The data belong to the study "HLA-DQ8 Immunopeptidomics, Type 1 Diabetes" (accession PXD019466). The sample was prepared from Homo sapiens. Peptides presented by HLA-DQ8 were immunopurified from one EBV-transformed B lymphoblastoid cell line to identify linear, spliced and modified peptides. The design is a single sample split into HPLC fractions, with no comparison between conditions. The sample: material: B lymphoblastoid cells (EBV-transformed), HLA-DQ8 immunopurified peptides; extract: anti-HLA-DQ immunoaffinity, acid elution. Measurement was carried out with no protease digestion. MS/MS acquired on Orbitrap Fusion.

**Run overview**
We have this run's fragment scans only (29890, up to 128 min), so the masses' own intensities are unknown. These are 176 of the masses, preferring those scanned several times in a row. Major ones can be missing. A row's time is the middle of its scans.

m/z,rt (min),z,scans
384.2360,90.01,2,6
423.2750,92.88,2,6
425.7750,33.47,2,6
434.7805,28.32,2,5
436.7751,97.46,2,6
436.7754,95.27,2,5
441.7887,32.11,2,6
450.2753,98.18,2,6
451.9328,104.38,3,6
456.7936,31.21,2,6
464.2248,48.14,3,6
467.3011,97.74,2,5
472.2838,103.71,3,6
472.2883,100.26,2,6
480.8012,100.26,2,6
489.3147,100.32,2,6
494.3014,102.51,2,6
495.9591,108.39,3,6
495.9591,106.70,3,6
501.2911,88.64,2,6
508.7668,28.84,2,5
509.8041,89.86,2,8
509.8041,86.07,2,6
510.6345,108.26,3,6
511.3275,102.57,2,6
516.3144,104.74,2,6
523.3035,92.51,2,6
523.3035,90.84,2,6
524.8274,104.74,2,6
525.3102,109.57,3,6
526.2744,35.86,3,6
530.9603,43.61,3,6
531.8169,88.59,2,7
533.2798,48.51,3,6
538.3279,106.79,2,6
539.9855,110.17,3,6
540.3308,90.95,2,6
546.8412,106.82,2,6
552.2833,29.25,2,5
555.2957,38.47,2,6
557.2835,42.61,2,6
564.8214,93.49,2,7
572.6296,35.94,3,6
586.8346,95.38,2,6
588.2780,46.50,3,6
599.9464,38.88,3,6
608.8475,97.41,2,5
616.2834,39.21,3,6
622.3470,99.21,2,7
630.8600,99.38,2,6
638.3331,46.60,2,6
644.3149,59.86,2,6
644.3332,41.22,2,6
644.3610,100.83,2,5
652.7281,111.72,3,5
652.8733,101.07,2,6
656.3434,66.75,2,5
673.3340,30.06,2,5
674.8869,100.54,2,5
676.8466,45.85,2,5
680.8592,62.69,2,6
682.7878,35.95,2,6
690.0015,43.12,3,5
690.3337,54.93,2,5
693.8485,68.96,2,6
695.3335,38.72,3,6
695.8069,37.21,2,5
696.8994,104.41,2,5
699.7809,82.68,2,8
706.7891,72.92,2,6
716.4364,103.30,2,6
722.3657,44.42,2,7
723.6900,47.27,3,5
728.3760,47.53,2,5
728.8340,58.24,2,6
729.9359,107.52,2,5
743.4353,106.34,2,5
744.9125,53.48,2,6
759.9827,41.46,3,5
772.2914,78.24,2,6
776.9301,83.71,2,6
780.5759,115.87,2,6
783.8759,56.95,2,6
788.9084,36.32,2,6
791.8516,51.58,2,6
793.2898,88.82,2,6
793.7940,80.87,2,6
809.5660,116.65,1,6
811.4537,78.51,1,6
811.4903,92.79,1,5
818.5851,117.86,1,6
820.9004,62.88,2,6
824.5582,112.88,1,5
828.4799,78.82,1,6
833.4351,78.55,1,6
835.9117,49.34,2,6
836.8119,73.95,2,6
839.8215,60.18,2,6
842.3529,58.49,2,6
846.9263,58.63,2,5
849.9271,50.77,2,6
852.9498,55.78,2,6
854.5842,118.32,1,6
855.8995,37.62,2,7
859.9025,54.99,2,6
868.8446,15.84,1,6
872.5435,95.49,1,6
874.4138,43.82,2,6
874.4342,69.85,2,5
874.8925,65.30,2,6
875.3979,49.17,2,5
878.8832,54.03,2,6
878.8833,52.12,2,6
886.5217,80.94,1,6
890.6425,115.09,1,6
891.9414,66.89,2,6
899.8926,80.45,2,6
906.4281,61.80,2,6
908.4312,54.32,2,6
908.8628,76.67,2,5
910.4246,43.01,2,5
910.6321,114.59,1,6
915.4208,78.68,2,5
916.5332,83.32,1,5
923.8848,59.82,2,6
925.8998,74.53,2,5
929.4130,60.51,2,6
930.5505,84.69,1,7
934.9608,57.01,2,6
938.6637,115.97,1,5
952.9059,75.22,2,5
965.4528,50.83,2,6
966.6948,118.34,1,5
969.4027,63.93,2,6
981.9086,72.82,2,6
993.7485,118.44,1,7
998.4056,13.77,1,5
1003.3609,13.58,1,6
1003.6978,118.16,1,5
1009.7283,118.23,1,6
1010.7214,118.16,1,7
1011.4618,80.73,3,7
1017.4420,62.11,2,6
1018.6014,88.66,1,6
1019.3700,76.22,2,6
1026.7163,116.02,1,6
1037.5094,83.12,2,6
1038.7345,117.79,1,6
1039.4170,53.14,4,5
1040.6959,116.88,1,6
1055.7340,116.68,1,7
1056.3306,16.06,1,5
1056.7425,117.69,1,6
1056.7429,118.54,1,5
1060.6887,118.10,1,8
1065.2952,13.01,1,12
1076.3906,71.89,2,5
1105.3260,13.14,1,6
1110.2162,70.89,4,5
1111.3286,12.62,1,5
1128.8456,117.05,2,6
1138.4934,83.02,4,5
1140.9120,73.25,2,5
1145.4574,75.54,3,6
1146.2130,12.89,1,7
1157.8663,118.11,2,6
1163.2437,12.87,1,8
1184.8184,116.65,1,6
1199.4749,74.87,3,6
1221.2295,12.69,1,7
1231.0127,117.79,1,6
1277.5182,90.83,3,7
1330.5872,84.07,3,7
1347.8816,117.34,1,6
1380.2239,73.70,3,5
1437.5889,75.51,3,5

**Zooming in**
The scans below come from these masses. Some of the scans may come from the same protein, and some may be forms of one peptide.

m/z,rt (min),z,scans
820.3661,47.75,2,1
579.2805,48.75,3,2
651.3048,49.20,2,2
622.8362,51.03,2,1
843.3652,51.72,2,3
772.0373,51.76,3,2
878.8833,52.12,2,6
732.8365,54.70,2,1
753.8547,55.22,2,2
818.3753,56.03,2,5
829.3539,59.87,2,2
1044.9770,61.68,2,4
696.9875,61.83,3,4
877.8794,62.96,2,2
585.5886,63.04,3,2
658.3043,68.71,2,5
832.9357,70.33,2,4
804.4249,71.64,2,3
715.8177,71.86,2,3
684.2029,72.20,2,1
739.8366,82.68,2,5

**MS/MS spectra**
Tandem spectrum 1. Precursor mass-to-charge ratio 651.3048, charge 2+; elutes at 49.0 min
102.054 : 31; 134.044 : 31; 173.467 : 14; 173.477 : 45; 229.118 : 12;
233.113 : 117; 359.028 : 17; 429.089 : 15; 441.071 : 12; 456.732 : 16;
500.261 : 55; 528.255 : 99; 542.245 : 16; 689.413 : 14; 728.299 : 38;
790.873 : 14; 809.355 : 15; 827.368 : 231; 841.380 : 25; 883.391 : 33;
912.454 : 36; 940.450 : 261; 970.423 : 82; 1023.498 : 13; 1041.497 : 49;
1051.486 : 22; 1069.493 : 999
Assigned peaks:
  134.04 y1
  233.11 y2
  528.26 b5
  827.37 b8
  940.45 b9
  1069.49 b10
  809.36 b8-18
  1051.49 b10-18
  500.26 a5
  912.45 a9
  1041.50 a10
  229.12 internal-DI
  542.25 internal-PSDIE
  102.05 imm(E)
Possible identities:
1. VSGFHPSDIEVD (90%)
From: Beta-2-microglobulin (B2M, P61769)

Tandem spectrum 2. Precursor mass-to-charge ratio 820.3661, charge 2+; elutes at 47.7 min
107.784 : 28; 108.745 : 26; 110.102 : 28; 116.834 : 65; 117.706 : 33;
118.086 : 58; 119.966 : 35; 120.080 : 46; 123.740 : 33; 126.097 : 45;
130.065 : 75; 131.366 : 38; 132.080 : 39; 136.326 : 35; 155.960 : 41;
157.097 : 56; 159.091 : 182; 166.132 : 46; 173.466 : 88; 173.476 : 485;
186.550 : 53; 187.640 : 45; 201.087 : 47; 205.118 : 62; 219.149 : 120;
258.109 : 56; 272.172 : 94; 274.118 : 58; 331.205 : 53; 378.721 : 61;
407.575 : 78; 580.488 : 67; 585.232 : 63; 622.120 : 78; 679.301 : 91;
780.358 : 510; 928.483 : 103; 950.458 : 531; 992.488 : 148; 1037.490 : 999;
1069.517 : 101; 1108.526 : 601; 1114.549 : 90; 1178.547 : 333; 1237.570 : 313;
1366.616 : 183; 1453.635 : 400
Assigned peaks:
  272.17 y2
  679.30 y5
  780.36 y6
  950.46 y8
  1037.49 y9
  1108.53 y10
  1237.57 y11
  1366.62 y12
  1453.64 y13
  274.12 b2
  585.23 b5-18
  201.09 internal-EA
  159.09 imm(W)
Possible identities:
1. WSEEASGITYEDRP (99%)
From: Interleukin-6 receptor subunit beta (IL6ST, P40189)

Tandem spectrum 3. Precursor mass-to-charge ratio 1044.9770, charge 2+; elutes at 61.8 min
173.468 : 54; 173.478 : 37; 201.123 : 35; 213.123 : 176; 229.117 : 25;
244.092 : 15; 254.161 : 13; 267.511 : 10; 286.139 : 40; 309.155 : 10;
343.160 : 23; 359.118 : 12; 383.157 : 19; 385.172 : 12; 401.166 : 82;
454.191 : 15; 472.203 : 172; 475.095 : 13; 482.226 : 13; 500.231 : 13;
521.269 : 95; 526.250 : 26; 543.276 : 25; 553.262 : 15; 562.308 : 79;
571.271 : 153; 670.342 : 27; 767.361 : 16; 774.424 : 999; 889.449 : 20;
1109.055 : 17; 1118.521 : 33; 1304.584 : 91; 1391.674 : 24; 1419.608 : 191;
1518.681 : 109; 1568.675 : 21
Assigned peaks:
  213.12 y2
  521.27 y5
  774.42 y7
  889.45 y8
  1118.52 y10
  1304.58 y12
  1419.61 y13
  1518.68 y14
  229.12 b2
  286.14 b3
  401.17 b4
  472.20 b5
  571.27 b6
  670.34 b7
  1568.68 b15
  309.16 y3-18
  383.16 b4-18
  454.19 b5-18
  553.26 b6-18
  767.36 b8-18
  201.12 a2
  543.28 a6
  244.09 internal-EN
  254.16 internal-PR
  343.16 internal-GDAV
  359.12 internal-END
  562.31 internal-PRPPN
Possible identities:
1. DLGDAVVDGENDDPRPPNPP (99%)
From: CD99 antigen (CD99, P14209)

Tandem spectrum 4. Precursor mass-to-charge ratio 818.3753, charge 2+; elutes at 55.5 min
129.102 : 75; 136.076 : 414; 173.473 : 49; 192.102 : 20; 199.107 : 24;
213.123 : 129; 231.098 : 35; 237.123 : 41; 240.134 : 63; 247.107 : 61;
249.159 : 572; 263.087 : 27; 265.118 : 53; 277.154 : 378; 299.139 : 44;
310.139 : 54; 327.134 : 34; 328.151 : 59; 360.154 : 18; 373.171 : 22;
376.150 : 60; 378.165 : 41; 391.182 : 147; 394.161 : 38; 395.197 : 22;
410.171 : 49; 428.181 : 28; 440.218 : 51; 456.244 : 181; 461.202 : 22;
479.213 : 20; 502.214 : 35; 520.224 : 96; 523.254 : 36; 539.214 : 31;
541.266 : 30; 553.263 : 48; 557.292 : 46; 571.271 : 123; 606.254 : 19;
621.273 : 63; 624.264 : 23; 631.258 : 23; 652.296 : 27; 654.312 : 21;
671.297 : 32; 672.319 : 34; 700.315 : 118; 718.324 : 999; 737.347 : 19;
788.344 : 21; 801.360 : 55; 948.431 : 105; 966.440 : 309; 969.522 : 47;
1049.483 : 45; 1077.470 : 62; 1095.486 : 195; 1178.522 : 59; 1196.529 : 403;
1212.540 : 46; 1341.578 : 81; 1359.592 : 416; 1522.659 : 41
Assigned peaks:
  263.09 y2
  391.18 y3
  520.22 y4
  621.27 y5
  718.32 y6
  966.44 y8
  1095.49 y9
  1196.53 y10
  1359.59 y11
  1522.66 y12
  277.15 b2
  440.22 b3
  541.27 b4
  373.17 y3-18
  502.21 y4-18
  700.32 y6-18
  801.36 y7-18
  948.43 y8-18
  1077.47 y9-18
  1178.52 y10-18
  1341.58 y11-18
  671.30 y11-18^2
  523.25 b4-18
  652.30 b5-18
  249.16 a2
  199.11 internal-TP
  231.10 internal-TE
  237.12 internal-YT-28
  247.11 internal-YT-18
  265.12 internal-YT
  299.14 internal-YY-28
  310.14 internal-PTE-18
  327.13 internal-YY
  328.15 internal-PTE
  360.15 internal-TEF-18
  376.15 internal-YTE-18
  378.17 internal-TEF
  394.16 internal-YTE
  410.17 internal-YYT-18
  428.18 internal-YYT
  456.24 internal-PTEK
  479.21 internal-TEFT
  571.27 internal-PTEKD
  136.08 imm(Y)
Possible identities:
1. LYYTEFTPTEKDE (99%)
From: Beta-2-microglobulin (B2M, P61769)

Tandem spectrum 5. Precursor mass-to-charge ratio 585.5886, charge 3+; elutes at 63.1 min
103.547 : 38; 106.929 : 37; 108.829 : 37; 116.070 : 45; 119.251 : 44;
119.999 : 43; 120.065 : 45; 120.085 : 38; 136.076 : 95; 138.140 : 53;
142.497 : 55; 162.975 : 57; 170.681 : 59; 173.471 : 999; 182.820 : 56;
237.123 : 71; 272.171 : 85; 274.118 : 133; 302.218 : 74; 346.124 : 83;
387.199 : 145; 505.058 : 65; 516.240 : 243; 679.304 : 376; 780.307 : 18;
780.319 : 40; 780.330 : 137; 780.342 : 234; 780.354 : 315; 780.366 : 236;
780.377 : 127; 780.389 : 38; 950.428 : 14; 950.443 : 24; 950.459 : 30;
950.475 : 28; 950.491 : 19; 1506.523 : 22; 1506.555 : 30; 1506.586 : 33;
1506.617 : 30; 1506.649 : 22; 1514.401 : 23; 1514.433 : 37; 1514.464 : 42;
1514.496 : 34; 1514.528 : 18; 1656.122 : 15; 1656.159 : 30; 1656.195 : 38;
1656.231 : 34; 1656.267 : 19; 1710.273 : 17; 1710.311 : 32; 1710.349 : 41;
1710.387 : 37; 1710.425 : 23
Compared with scan 2, this peptide measures about 115.03 Da heavier. Recurring here: scan 2's y2, y5, y6 and y8.
Assigned peaks:
  116.07 y1
  272.17 y2
  387.20 y3
  516.24 y4
  679.30 y5
  780.35 y6
  950.46 y8
  274.12 a2
  346.12 internal-SEE
  136.08 imm(Y)
Possible identities:
1. DWSEEASGITYEDRP (99%)
From: Interleukin-6 receptor subunit beta (IL6ST, P40189)

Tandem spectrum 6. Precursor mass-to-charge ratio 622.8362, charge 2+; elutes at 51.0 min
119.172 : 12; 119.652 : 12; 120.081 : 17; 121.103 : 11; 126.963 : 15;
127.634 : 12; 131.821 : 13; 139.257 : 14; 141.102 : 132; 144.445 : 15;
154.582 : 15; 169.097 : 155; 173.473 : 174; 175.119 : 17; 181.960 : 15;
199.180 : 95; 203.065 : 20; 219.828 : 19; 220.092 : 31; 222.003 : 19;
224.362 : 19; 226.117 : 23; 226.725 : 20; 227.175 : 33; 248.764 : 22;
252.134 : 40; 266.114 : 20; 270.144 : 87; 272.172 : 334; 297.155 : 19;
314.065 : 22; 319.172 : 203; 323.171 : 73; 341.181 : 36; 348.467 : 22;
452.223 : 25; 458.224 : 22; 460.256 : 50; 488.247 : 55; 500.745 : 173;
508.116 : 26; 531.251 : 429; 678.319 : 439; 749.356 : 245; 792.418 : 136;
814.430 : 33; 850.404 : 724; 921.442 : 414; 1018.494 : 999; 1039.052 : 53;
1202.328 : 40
Assigned peaks:
  319.17 y3
  531.25 y5
  678.32 y6
  749.36 y7
  850.40 y8
  921.44 y9
  1018.49 y10
  227.18 b2
  452.22 y9-18^2
  500.75 y10-18^2
  199.18 a2
  141.10 internal-PA-28
  169.10 internal-PA
  252.13 internal-PAT-18
  270.14 internal-PAT
  341.18 internal-PATA
  488.25 internal-PATAF
  120.08 imm(F)
Possible identities:
1. LLPATAFPDGRS (98%)
From: Solute carrier family 15 member 3 (SLC15A3, Q8IY34)

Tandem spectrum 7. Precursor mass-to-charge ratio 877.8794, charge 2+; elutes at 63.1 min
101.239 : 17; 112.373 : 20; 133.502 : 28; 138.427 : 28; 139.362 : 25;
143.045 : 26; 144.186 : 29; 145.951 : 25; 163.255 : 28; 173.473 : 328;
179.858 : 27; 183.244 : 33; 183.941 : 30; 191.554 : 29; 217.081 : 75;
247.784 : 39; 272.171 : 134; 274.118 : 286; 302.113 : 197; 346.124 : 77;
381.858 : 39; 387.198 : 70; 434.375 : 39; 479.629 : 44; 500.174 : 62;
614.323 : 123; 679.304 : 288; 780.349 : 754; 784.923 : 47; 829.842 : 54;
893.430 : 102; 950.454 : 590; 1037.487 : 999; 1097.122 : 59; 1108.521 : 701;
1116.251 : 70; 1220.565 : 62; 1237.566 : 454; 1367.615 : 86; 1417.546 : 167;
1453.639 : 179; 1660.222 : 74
Same neutral mass as scan 5, at another charge and at about the same time. Shared peaks include scan 5's y2, y3, y5, y6 and y8.
Assigned peaks:
  272.17 y2
  387.20 y3
  679.30 y5
  780.35 y6
  893.43 y7
  950.45 y8
  1037.49 y9
  1108.52 y10
  1237.57 y11
  1453.64 y13
  302.11 b2
  500.17 b4-18
  274.12 a2
  217.08 internal-SE
  346.12 internal-SEE
Possible identities:
1. DWSEEASGITYEDRP (99%)
From: Interleukin-6 receptor subunit beta (IL6ST, P40189)

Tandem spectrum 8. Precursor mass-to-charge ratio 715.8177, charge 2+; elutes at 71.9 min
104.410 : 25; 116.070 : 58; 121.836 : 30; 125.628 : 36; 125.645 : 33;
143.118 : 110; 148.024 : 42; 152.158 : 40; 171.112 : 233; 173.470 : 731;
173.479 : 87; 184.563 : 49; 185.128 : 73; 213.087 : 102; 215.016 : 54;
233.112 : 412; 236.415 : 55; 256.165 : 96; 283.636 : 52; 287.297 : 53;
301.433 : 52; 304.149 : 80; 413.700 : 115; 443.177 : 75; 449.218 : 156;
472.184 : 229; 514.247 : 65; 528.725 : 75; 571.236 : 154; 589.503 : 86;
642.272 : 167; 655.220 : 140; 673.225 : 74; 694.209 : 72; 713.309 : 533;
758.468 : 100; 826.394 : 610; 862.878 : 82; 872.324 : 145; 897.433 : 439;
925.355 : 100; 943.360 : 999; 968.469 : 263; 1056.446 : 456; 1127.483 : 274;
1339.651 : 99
Assigned peaks:
  233.11 y2
  304.15 y3
  673.23 b6
  872.32 b8
  943.36 b9
  1056.45 b10
  1127.48 b11
  655.22 b6-18
  925.36 b9-18
  256.17 internal-AAL
  443.18 internal-PDTE
  571.24 internal-PDTEQ
  642.27 internal-PDTEQA
Possible identities:
1. DDPDTEQAALAAVD (90%)
From: Alpha-2-HS-glycoprotein (AHSG, P12763, Bos taurus), a common contaminant

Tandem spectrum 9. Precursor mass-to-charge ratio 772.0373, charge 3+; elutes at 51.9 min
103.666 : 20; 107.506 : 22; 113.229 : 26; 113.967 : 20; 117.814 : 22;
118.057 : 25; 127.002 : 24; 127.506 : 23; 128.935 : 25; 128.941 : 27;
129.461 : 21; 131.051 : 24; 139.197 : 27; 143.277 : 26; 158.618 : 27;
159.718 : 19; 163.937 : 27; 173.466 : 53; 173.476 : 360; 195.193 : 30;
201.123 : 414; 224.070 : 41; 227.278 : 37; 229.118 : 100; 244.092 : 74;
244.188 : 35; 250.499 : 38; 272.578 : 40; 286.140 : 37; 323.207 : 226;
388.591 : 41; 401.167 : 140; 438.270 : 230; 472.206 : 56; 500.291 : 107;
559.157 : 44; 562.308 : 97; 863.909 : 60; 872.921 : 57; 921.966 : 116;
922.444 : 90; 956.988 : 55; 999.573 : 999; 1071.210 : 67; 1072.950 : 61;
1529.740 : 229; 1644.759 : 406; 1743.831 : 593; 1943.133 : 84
Compared with scan 3, this peptide measures about 225.15 Da heavier. The peaks in common include scan 3's b2, b3, b4 and b5. Shifted by that mass: scan 3's y2 to 438.27 (y4 here), y7 to 999.57 (y9 here), y12 to 1529.74 (y14 here), y13 to 1644.76 (y15 here), y14 to 1743.83 (y16 here).
Assigned peaks:
  438.27 y4
  999.57 y9
  500.29 y9^2
  1529.74 y14
  1644.76 y15
  1743.83 y16
  921.97 y17^2
  229.12 b2
  286.14 b3
  401.17 b4
  472.21 b5
  323.21 y3-18
  863.91 y16-17^2
  201.12 a2
  244.09 internal-EN
  562.31 internal-PRPPN
Possible identities:
1. DLGDAVVDGENDDPRPPNPPKP (90%)
From: CD99 antigen (CD99, P14209)

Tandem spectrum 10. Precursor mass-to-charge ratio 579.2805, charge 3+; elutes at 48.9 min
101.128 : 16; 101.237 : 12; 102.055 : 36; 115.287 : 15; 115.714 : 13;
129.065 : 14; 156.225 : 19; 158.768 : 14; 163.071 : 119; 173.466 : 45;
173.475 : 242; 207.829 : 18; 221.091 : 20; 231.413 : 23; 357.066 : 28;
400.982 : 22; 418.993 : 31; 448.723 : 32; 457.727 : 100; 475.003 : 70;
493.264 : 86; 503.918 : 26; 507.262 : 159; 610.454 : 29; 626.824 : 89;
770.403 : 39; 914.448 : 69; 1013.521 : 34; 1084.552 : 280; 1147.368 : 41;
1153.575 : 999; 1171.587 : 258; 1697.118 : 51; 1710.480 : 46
Assigned peaks:
  163.07 y2
  770.40 b6
  914.45 b8
  457.73 b8^2
  1013.52 b9
  507.26 b9^2
  1084.55 b10
  1171.59 b11
  448.72 b8-18^2
  1153.58 b11-18
  626.82 b12-18^2
  102.06 imm(E)
Possible identities:
1. DLRHTFSGVASVESSSG (90%)
From: Alpha-2-HS-glycoprotein (AHSG, P12763, Bos taurus), a common contaminant

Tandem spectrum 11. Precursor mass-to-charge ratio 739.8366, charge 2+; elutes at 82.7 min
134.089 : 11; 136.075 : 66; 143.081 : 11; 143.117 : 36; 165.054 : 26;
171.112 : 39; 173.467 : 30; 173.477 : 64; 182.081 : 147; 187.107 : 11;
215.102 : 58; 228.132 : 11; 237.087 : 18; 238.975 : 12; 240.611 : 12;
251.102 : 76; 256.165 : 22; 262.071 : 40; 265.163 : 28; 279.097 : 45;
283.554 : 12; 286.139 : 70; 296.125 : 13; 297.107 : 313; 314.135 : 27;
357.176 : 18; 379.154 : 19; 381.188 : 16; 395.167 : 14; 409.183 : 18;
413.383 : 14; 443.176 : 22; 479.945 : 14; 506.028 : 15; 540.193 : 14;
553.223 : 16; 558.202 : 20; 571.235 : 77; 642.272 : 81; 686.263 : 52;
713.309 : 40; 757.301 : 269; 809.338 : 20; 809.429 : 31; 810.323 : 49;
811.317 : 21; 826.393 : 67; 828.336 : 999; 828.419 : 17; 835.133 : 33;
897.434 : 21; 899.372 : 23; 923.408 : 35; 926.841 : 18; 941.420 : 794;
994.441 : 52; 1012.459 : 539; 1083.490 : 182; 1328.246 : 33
Assigned peaks:
  182.08 y1
  297.11 y2
  558.20 b5
  686.26 b6
  757.30 b7
  828.34 b8
  941.42 b9
  1012.46 b10
  1083.49 b11
  279.10 y2-18
  540.19 b5-18
  810.32 b8-18
  811.32 b8-17
  923.41 b9-18
  994.44 b10-18
  143.08 internal-AA
  143.12 internal-AV-28
  171.11 internal-AV
  187.11 internal-VD-28
  215.10 internal-VD
  256.17 internal-AAL
  286.14 internal-AVD
  296.13 internal-PDT-18
  314.14 internal-PDT
  357.18 internal-AAVD
  443.18 internal-PDTE
  571.24 internal-PDTEQ
  642.27 internal-PDTEQA
  136.08 imm(Y)
Possible identities:
1. DPDTEQAALAAVDY (95%)
From: Alpha-2-HS-glycoprotein (AHSG, P12763, Bos taurus), a common contaminant

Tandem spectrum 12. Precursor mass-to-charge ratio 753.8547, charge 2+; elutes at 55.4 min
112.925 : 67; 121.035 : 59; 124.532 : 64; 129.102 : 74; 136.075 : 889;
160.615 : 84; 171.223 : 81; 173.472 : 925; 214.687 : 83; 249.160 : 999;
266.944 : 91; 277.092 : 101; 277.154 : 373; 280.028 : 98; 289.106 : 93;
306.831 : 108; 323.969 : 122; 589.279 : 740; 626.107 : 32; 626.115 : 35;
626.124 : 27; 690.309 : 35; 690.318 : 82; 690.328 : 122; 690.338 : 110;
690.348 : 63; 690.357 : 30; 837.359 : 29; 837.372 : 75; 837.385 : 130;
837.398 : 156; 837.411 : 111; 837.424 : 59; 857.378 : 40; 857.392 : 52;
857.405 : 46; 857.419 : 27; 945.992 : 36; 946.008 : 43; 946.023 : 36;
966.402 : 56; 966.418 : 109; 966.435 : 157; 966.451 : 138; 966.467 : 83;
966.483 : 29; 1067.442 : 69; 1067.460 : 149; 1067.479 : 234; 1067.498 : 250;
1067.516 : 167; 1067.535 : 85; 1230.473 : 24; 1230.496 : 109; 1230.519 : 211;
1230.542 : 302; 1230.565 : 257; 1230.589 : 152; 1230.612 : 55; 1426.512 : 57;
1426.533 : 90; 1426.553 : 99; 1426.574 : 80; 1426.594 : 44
Relative to scan 4, the neutral mass is about 129.04 Da lighter. The peaks in common include that scan's b2. Moved by the same mass: that scan's y6 to 589.28 (y5 here), y8 to 837.40 (y7 here), y9 to 966.44 (y8 here), y10 to 1067.50 (y9 here), y11 to 1230.54 (y10 here).
Assigned peaks:
  589.28 y5
  690.33 y6
  837.40 y7
  966.44 y8
  1067.50 y9
  1230.54 y10
  277.15 b2
  249.16 a2
  136.08 imm(Y)
Possible identities:
1. LYYTEFTPTEKD (99%)
From: Beta-2-microglobulin (B2M, P61769)

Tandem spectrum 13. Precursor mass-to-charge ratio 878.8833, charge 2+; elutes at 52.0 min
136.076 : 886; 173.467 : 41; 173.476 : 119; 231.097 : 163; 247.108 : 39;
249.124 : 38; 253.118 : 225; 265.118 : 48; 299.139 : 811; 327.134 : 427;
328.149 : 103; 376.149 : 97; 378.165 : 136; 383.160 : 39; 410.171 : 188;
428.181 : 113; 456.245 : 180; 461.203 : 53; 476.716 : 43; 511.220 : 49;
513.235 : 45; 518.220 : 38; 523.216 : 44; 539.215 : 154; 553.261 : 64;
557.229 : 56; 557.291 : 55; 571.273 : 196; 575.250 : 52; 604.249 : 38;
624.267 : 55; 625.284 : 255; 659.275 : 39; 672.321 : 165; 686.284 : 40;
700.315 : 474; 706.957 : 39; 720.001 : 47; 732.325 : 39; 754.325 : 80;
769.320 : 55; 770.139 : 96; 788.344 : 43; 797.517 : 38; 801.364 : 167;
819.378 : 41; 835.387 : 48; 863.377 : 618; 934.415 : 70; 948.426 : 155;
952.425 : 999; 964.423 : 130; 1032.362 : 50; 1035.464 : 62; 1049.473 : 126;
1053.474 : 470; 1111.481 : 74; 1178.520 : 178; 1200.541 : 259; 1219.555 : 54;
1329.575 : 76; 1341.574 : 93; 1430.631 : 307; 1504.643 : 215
Assigned peaks:
  253.12 y2
  625.28 y5
  754.33 y6
  952.43 y8
  476.72 y8^2
  1053.47 y9
  1200.54 y10
  1329.58 y11
  1430.63 y12
  327.13 b2
  428.18 b3
  557.23 b4
  1504.64 b12
  934.42 y8-18
  1035.46 y9-18
  788.34 y13-18^2
  410.17 b3-18
  539.22 b4-18
  686.28 b5-18
  299.14 a2
  231.10 internal-TE
  247.11 internal-YT-18
  249.12 internal-FT
  265.12 internal-YT
  328.15 internal-PTE
  378.17 internal-TEF
  456.25 internal-PTEK
  571.27 internal-PTEKD
  700.32 internal-PTEKDE
  136.08 imm(Y)
Possible identities:
1. YYTEFTPTEKDEYA (99%)
From: Beta-2-microglobulin (B2M, P61769)

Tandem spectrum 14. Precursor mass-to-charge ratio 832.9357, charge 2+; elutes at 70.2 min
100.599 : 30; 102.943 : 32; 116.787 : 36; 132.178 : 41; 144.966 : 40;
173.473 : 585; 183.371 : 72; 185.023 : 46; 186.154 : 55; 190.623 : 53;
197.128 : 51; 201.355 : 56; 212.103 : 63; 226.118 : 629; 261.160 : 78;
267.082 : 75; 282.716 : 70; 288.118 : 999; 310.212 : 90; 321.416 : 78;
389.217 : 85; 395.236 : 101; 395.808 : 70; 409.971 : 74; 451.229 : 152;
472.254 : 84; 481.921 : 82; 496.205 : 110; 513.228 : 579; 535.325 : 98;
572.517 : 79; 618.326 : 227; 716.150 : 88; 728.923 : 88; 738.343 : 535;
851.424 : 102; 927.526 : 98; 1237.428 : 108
Assigned peaks:
  288.12 y3
  513.23 y5
  738.34 y7
  851.42 y8
  261.16 b2
  389.22 b3
  618.33 b5
  927.53 b8
  496.21 y5-17
  472.25 b4-18
  197.13 internal-PV
  226.12 internal-QP
  310.21 internal-PVI
  451.23 internal-PQPQ
  535.33 internal-PVIPQ
Possible identities:
1. LFQTQPVIPQPQPDG (99%)
From: Alpha-2-HS-glycoprotein (AHSG, P12763, Bos taurus), a common contaminant

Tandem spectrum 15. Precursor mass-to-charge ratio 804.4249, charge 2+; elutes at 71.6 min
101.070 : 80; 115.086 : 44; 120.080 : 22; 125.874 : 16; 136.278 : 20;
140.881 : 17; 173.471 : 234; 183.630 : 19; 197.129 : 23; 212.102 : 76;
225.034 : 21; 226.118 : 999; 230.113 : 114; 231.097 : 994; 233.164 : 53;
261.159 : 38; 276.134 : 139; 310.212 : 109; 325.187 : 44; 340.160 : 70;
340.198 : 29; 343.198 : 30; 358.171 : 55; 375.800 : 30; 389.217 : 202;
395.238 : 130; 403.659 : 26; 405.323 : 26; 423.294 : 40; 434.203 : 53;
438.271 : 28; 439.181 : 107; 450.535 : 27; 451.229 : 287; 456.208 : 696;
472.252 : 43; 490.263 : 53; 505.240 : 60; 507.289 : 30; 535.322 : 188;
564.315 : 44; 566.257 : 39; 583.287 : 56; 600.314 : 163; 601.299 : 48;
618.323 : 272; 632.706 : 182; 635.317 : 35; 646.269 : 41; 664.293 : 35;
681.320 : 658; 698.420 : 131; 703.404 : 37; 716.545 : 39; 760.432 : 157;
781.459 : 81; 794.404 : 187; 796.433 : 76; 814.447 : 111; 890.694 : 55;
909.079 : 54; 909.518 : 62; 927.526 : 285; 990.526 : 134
Compared with scan 14, this peptide measures about 57.02 Da lighter. Shared peaks include that scan's b2, b3, b5 and b8. Shifted by that mass: scan 14's y3 to 231.10 (y2 here), y5 to 456.21 (y4 here), y7 to 681.32 (y6 here), y8 to 794.40 (y7 here).
Assigned peaks:
  231.10 y2
  456.21 y4
  681.32 y6
  794.40 y7
  990.53 y9
  261.16 b2
  389.22 b3
  490.26 b4
  618.32 b5
  814.45 b7
  927.53 b8
  439.18 y4-17
  566.26 y5-18
  664.29 y6-17
  472.25 b4-18
  600.31 b5-18
  601.30 b5-17
  796.43 b7-18
  909.52 b8-18
  233.16 a2
  197.13 internal-PV
  212.10 internal-QT-18
  226.12 internal-QP
  230.11 internal-QT
  276.13 internal-FQ
  310.21 internal-PVI
  325.19 internal-QPV
  340.16 internal-QTQ-18
  358.17 internal-QTQ
  438.27 internal-QPVI
  451.23 internal-PQPQ
  505.24 internal-FQTQ
  535.32 internal-PVIPQ
  101.07 imm(Q)
  120.08 imm(F)
Possible identities:
1. LFQTQPVIPQPQPD (99%)
From: Alpha-2-HS-glycoprotein (AHSG, P12763, Bos taurus), a common contaminant

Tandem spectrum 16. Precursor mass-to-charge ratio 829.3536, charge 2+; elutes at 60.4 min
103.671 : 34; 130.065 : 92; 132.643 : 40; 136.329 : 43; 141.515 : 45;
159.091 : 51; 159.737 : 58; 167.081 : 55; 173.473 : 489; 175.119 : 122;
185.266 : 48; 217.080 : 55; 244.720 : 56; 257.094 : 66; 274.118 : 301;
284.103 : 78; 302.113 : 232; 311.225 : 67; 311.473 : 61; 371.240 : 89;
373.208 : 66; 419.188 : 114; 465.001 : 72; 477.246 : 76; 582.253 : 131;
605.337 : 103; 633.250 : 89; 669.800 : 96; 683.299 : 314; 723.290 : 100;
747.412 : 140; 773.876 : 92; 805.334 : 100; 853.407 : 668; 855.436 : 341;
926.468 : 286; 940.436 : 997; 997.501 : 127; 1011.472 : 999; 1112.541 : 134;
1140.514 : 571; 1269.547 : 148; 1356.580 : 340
Relative to scan 5, the neutral mass is about 97.05 Da lighter. Moved by the same mass: scan 5's y2 to 175.12 (y1 here), y4 to 419.19 (y3 here), y5 to 582.25 (y4 here), y6 to 683.30 (y5 here), y8 to 853.41 (y7 here).
Assigned peaks:
  175.12 y1
  419.19 y3
  582.25 y4
  683.30 y5
  853.41 y7
  940.44 y8
  1011.47 y9
  1140.51 y10
  1269.55 y11
  1356.58 y12
  302.11 b2
  669.80 y12-18^2
  284.10 b2-18
  274.12 a2
  217.08 internal-SE
  159.09 imm(W)
Possible identities:
1. DWSEEASGITYEDR (99%)
From: Interleukin-6 receptor subunit beta (IL6ST, P40189)

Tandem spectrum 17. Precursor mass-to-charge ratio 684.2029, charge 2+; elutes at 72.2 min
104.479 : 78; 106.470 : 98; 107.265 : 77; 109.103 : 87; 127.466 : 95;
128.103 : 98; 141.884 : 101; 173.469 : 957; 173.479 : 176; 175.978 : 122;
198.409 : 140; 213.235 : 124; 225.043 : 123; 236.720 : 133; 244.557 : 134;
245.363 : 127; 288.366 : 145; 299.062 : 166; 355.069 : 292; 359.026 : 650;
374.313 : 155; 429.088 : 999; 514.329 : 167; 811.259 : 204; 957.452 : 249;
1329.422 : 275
Assigned peaks: none
Possible identities: no peptide assigned

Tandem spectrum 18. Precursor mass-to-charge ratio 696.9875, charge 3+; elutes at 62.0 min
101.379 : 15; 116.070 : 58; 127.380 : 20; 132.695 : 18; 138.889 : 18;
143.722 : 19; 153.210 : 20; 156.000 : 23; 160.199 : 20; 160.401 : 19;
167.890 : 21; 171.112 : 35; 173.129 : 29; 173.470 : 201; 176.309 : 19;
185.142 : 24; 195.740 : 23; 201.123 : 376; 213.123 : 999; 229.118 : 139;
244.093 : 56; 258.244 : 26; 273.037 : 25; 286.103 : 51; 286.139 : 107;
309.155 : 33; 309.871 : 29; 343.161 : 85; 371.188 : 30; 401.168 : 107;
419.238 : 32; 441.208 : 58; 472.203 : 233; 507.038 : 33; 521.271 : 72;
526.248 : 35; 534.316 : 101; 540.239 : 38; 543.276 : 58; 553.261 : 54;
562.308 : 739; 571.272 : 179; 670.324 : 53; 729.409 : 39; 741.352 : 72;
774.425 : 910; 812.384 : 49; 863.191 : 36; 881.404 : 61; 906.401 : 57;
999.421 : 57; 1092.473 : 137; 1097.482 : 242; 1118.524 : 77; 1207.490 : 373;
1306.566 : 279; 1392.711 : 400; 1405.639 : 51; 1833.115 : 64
Same neutral mass as scan 3, in a different charge state and at about the same time. The peaks in common include that scan's b3, b4, b5, b6, y2, y5, y7 and y10.
Assigned peaks:
  116.07 y1
  213.12 y2
  521.27 y5
  774.43 y7
  1118.52 y10
  229.12 b2
  286.14 b3
  401.17 b4
  472.20 b5
  571.27 b6
  309.16 y3-18
  553.26 b6-18
  201.12 a2
  543.28 a6
  171.11 internal-LG
  244.09 internal-EN
  343.16 internal-GDAV
  562.31 internal-PRPPN
Possible identities:
1. DLGDAVVDGENDDPRPPNPP (99%)
From: CD99 antigen (CD99, P14209)

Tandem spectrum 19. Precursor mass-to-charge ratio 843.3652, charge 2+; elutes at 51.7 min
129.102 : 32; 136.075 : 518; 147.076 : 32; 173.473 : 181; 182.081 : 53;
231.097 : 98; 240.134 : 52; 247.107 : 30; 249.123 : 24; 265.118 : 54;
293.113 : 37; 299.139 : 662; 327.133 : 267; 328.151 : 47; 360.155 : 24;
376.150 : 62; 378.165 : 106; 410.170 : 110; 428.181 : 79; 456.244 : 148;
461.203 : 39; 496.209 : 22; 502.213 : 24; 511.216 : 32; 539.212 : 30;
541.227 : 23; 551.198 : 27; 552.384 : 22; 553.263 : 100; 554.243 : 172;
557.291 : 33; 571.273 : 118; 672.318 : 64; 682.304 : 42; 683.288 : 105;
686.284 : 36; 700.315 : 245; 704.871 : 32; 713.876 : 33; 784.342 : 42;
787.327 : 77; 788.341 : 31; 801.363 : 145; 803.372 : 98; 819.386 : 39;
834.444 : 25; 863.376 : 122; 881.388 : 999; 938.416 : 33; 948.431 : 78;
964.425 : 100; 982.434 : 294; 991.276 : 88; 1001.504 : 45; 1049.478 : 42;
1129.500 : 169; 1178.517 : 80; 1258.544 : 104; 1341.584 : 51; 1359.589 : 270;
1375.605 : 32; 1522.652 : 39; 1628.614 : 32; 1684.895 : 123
Relative to scan 13, the neutral mass is about 71.04 Da lighter. Shared peaks include scan 13's b2 and b3. Moved by the same mass: that scan's y2 to 182.08 (y1 here), y5 to 554.24 (y4 here), y6 to 683.29 (y5 here), y8 to 881.39 (y7 here), y9 to 982.43 (y8 here).
Assigned peaks:
  182.08 y1
  554.24 y4
  683.29 y5
  784.34 y6
  881.39 y7
  982.43 y8
  1129.50 y9
  1258.54 y10
  1359.59 y11
  1522.65 y12
  327.13 b2
  428.18 b3
  1375.61 b11
  293.11 y2-18
  863.38 y7-18
  964.43 y8-18
  1341.58 y11-18
  410.17 b3-18
  539.21 b4-18
  686.28 b5-18
  787.33 b6-18
  299.14 a2
  231.10 internal-TE
  247.11 internal-YT-18
  249.12 internal-FT
  265.12 internal-YT
  328.15 internal-PTE
  360.16 internal-TEF-18
  378.17 internal-TEF
  456.24 internal-PTEK
  502.21 internal-EKDE
  541.23 internal-YTEF
  571.27 internal-PTEKD
  700.32 internal-PTEKDE
  136.08 imm(Y)
Possible identities:
1. YYTEFTPTEKDEY (99%)
From: Beta-2-microglobulin (B2M, P61769)

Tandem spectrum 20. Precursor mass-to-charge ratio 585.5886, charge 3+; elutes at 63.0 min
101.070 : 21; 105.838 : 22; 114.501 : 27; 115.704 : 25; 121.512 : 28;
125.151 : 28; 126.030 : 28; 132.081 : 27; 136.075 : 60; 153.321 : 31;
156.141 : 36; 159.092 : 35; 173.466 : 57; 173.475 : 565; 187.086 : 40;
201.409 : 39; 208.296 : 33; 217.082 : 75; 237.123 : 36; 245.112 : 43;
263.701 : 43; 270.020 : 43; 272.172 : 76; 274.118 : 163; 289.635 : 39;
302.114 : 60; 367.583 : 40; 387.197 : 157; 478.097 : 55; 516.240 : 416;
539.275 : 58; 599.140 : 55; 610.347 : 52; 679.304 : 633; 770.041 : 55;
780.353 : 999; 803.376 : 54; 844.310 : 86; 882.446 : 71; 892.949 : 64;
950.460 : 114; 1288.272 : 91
The same precursor as scan 5 and at about the same time. Shared peaks include scan 5's y2, y3, y4, y5, y6 and y8.
Assigned peaks:
  272.17 y2
  387.20 y3
  516.24 y4
  679.30 y5
  780.35 y6
  950.46 y8
  302.11 b2
  844.31 b8-18
  274.12 a2
  217.08 internal-SE
  136.08 imm(Y)
  159.09 imm(W)
Possible identities:
1. DWSEEASGITYEDRP (99%)
From: Interleukin-6 receptor subunit beta (IL6ST, P40189)

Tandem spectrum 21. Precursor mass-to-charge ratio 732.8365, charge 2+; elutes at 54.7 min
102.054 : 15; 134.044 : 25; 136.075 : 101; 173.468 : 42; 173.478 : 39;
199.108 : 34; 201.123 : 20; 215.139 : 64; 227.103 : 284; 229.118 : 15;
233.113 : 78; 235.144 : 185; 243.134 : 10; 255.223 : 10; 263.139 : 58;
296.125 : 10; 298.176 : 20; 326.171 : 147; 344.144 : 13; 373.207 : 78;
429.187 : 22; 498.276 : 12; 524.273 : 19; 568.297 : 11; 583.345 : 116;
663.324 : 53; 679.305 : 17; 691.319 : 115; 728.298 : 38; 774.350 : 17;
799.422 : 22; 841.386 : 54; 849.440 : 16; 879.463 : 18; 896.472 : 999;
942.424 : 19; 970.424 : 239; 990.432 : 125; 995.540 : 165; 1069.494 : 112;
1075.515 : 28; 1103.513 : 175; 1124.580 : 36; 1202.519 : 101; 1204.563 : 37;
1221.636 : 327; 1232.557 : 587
Relative to scan 1, the neutral mass is about 163.06 Da heavier. Shared peaks include scan 1's y1 and y2. Shifted by that mass: scan 1's b5 to 691.32 (b6 here), b8 to 990.43 (b9 here), b9 to 1103.51 (b10 here), b10 to 1232.56 (b11 here).
Assigned peaks:
  134.04 y1
  233.11 y2
  774.35 y7
  263.14 b2
  691.32 b6
  990.43 b9
  1103.51 b10
  1232.56 b11
  344.14 y3-18
  235.14 a2
  663.32 a6
  1075.52 a10
  1204.56 a11
  429.19 internal-SGFH
  102.05 imm(E)
  136.08 imm(Y)
Possible identities:
1. YVSGFHPSDIEVD (99%)
From: Beta-2-microglobulin (B2M, P61769)

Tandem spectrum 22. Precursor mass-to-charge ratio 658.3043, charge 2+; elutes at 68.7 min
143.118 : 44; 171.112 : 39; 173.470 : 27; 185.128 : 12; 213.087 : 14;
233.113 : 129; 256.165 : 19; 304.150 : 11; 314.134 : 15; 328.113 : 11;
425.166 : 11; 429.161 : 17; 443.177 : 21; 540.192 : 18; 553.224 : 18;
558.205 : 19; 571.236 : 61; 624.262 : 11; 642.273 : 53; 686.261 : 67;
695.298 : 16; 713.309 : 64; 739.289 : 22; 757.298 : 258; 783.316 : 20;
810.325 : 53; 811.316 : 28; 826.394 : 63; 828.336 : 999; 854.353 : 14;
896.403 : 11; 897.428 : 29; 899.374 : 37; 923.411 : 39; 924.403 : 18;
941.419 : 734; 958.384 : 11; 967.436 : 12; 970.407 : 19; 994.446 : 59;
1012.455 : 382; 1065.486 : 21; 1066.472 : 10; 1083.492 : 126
Relative to scan 8, the neutral mass is about 115.03 Da lighter. Recurring here: that scan's y2 and y3. Moved by the same mass: scan 8's b6 to 558.21 (b5 here), b8 to 757.30 (b7 here), b9 to 828.34 (b8 here), b10 to 941.42 (b9 here), b11 to 1012.46 (b10 here).
Assigned peaks:
  233.11 y2
  304.15 y3
  213.09 b2
  328.11 b3
  429.16 b4
  558.21 b5
  686.26 b6
  757.30 b7
  828.34 b8
  941.42 b9
  1012.46 b10
  1083.49 b11
  540.19 b5-18
  739.29 b7-18
  810.33 b8-18
  811.32 b8-17
  923.41 b9-18
  994.45 b10-18
  1065.49 b11-18
  1066.47 b11-17
  143.12 internal-AV-28
  171.11 internal-AV
  185.13 internal-AL
  256.17 internal-AAL
  314.13 internal-PDT
  443.18 internal-PDTE
  571.24 internal-PDTEQ
  642.27 internal-PDTEQA
Possible identities:
1. DPDTEQAALAAVD (99%)
From: Alpha-2-HS-glycoprotein (AHSG, P12763, Bos taurus), a common contaminant

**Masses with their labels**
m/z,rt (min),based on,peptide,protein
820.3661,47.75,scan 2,WSEEASGITYEDRP,IL6ST
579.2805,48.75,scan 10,DLRHTFSGVASVESSSG,"AHSG of Bos taurus, a contaminant"
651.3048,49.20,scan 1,VSGFHPSDIEVD,B2M
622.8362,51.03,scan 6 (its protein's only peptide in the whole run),LLPATAFPDGRS,SLC15A3 (rests on one peptide)
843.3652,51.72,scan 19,YYTEFTPTEKDEY,B2M
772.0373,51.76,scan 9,DLGDAVVDGENDDPRPPNPPKP,CD99
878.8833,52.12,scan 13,YYTEFTPTEKDEYA,B2M
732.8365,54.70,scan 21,YVSGFHPSDIEVD,B2M
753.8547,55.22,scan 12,LYYTEFTPTEKD,B2M
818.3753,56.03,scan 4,LYYTEFTPTEKDE,B2M
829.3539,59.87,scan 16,DWSEEASGITYEDR,IL6ST
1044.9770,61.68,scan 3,DLGDAVVDGENDDPRPPNPP,CD99
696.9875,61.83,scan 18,DLGDAVVDGENDDPRPPNPP,CD99
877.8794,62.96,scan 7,DWSEEASGITYEDRP,IL6ST
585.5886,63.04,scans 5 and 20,DWSEEASGITYEDRP,IL6ST
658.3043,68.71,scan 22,DPDTEQAALAAVD,"AHSG of Bos taurus, a contaminant"
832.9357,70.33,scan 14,LFQTQPVIPQPQPDG,"AHSG of Bos taurus, a contaminant"
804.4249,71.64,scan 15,LFQTQPVIPQPQPD,"AHSG of Bos taurus, a contaminant"
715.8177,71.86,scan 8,DDPDTEQAALAAVD,"AHSG of Bos taurus, a contaminant"
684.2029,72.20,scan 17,no label,-
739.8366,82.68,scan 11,DPDTEQAALAAVDY,"AHSG of Bos taurus, a contaminant"

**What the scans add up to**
- Scans 1, 4, 12, 13, 19 and 21: 6 peptides of Beta-2-microglobulin (B2M, P61769). These scans cover residues 46-58 and 85-99 of its 119 residues.
- Scans 2, 5, 7, 16 and 20: 3 peptides of Interleukin-6 receptor subunit beta (IL6ST, P40189). These scans cover residues 312-326 of its 918 residues.
- Scans 3, 9 and 18: 2 peptides of CD99 antigen (CD99, P14209). These scans cover residues 54-75 of its 185 residues.
- Scans 8, 10, 11, 14, 15 and 22: 6 peptides of Alpha-2-HS-glycoprotein (AHSG, P12763, Bos taurus), a common contaminant. These scans cover residues 33-47, 250-264 and 310-326 of its 359 residues.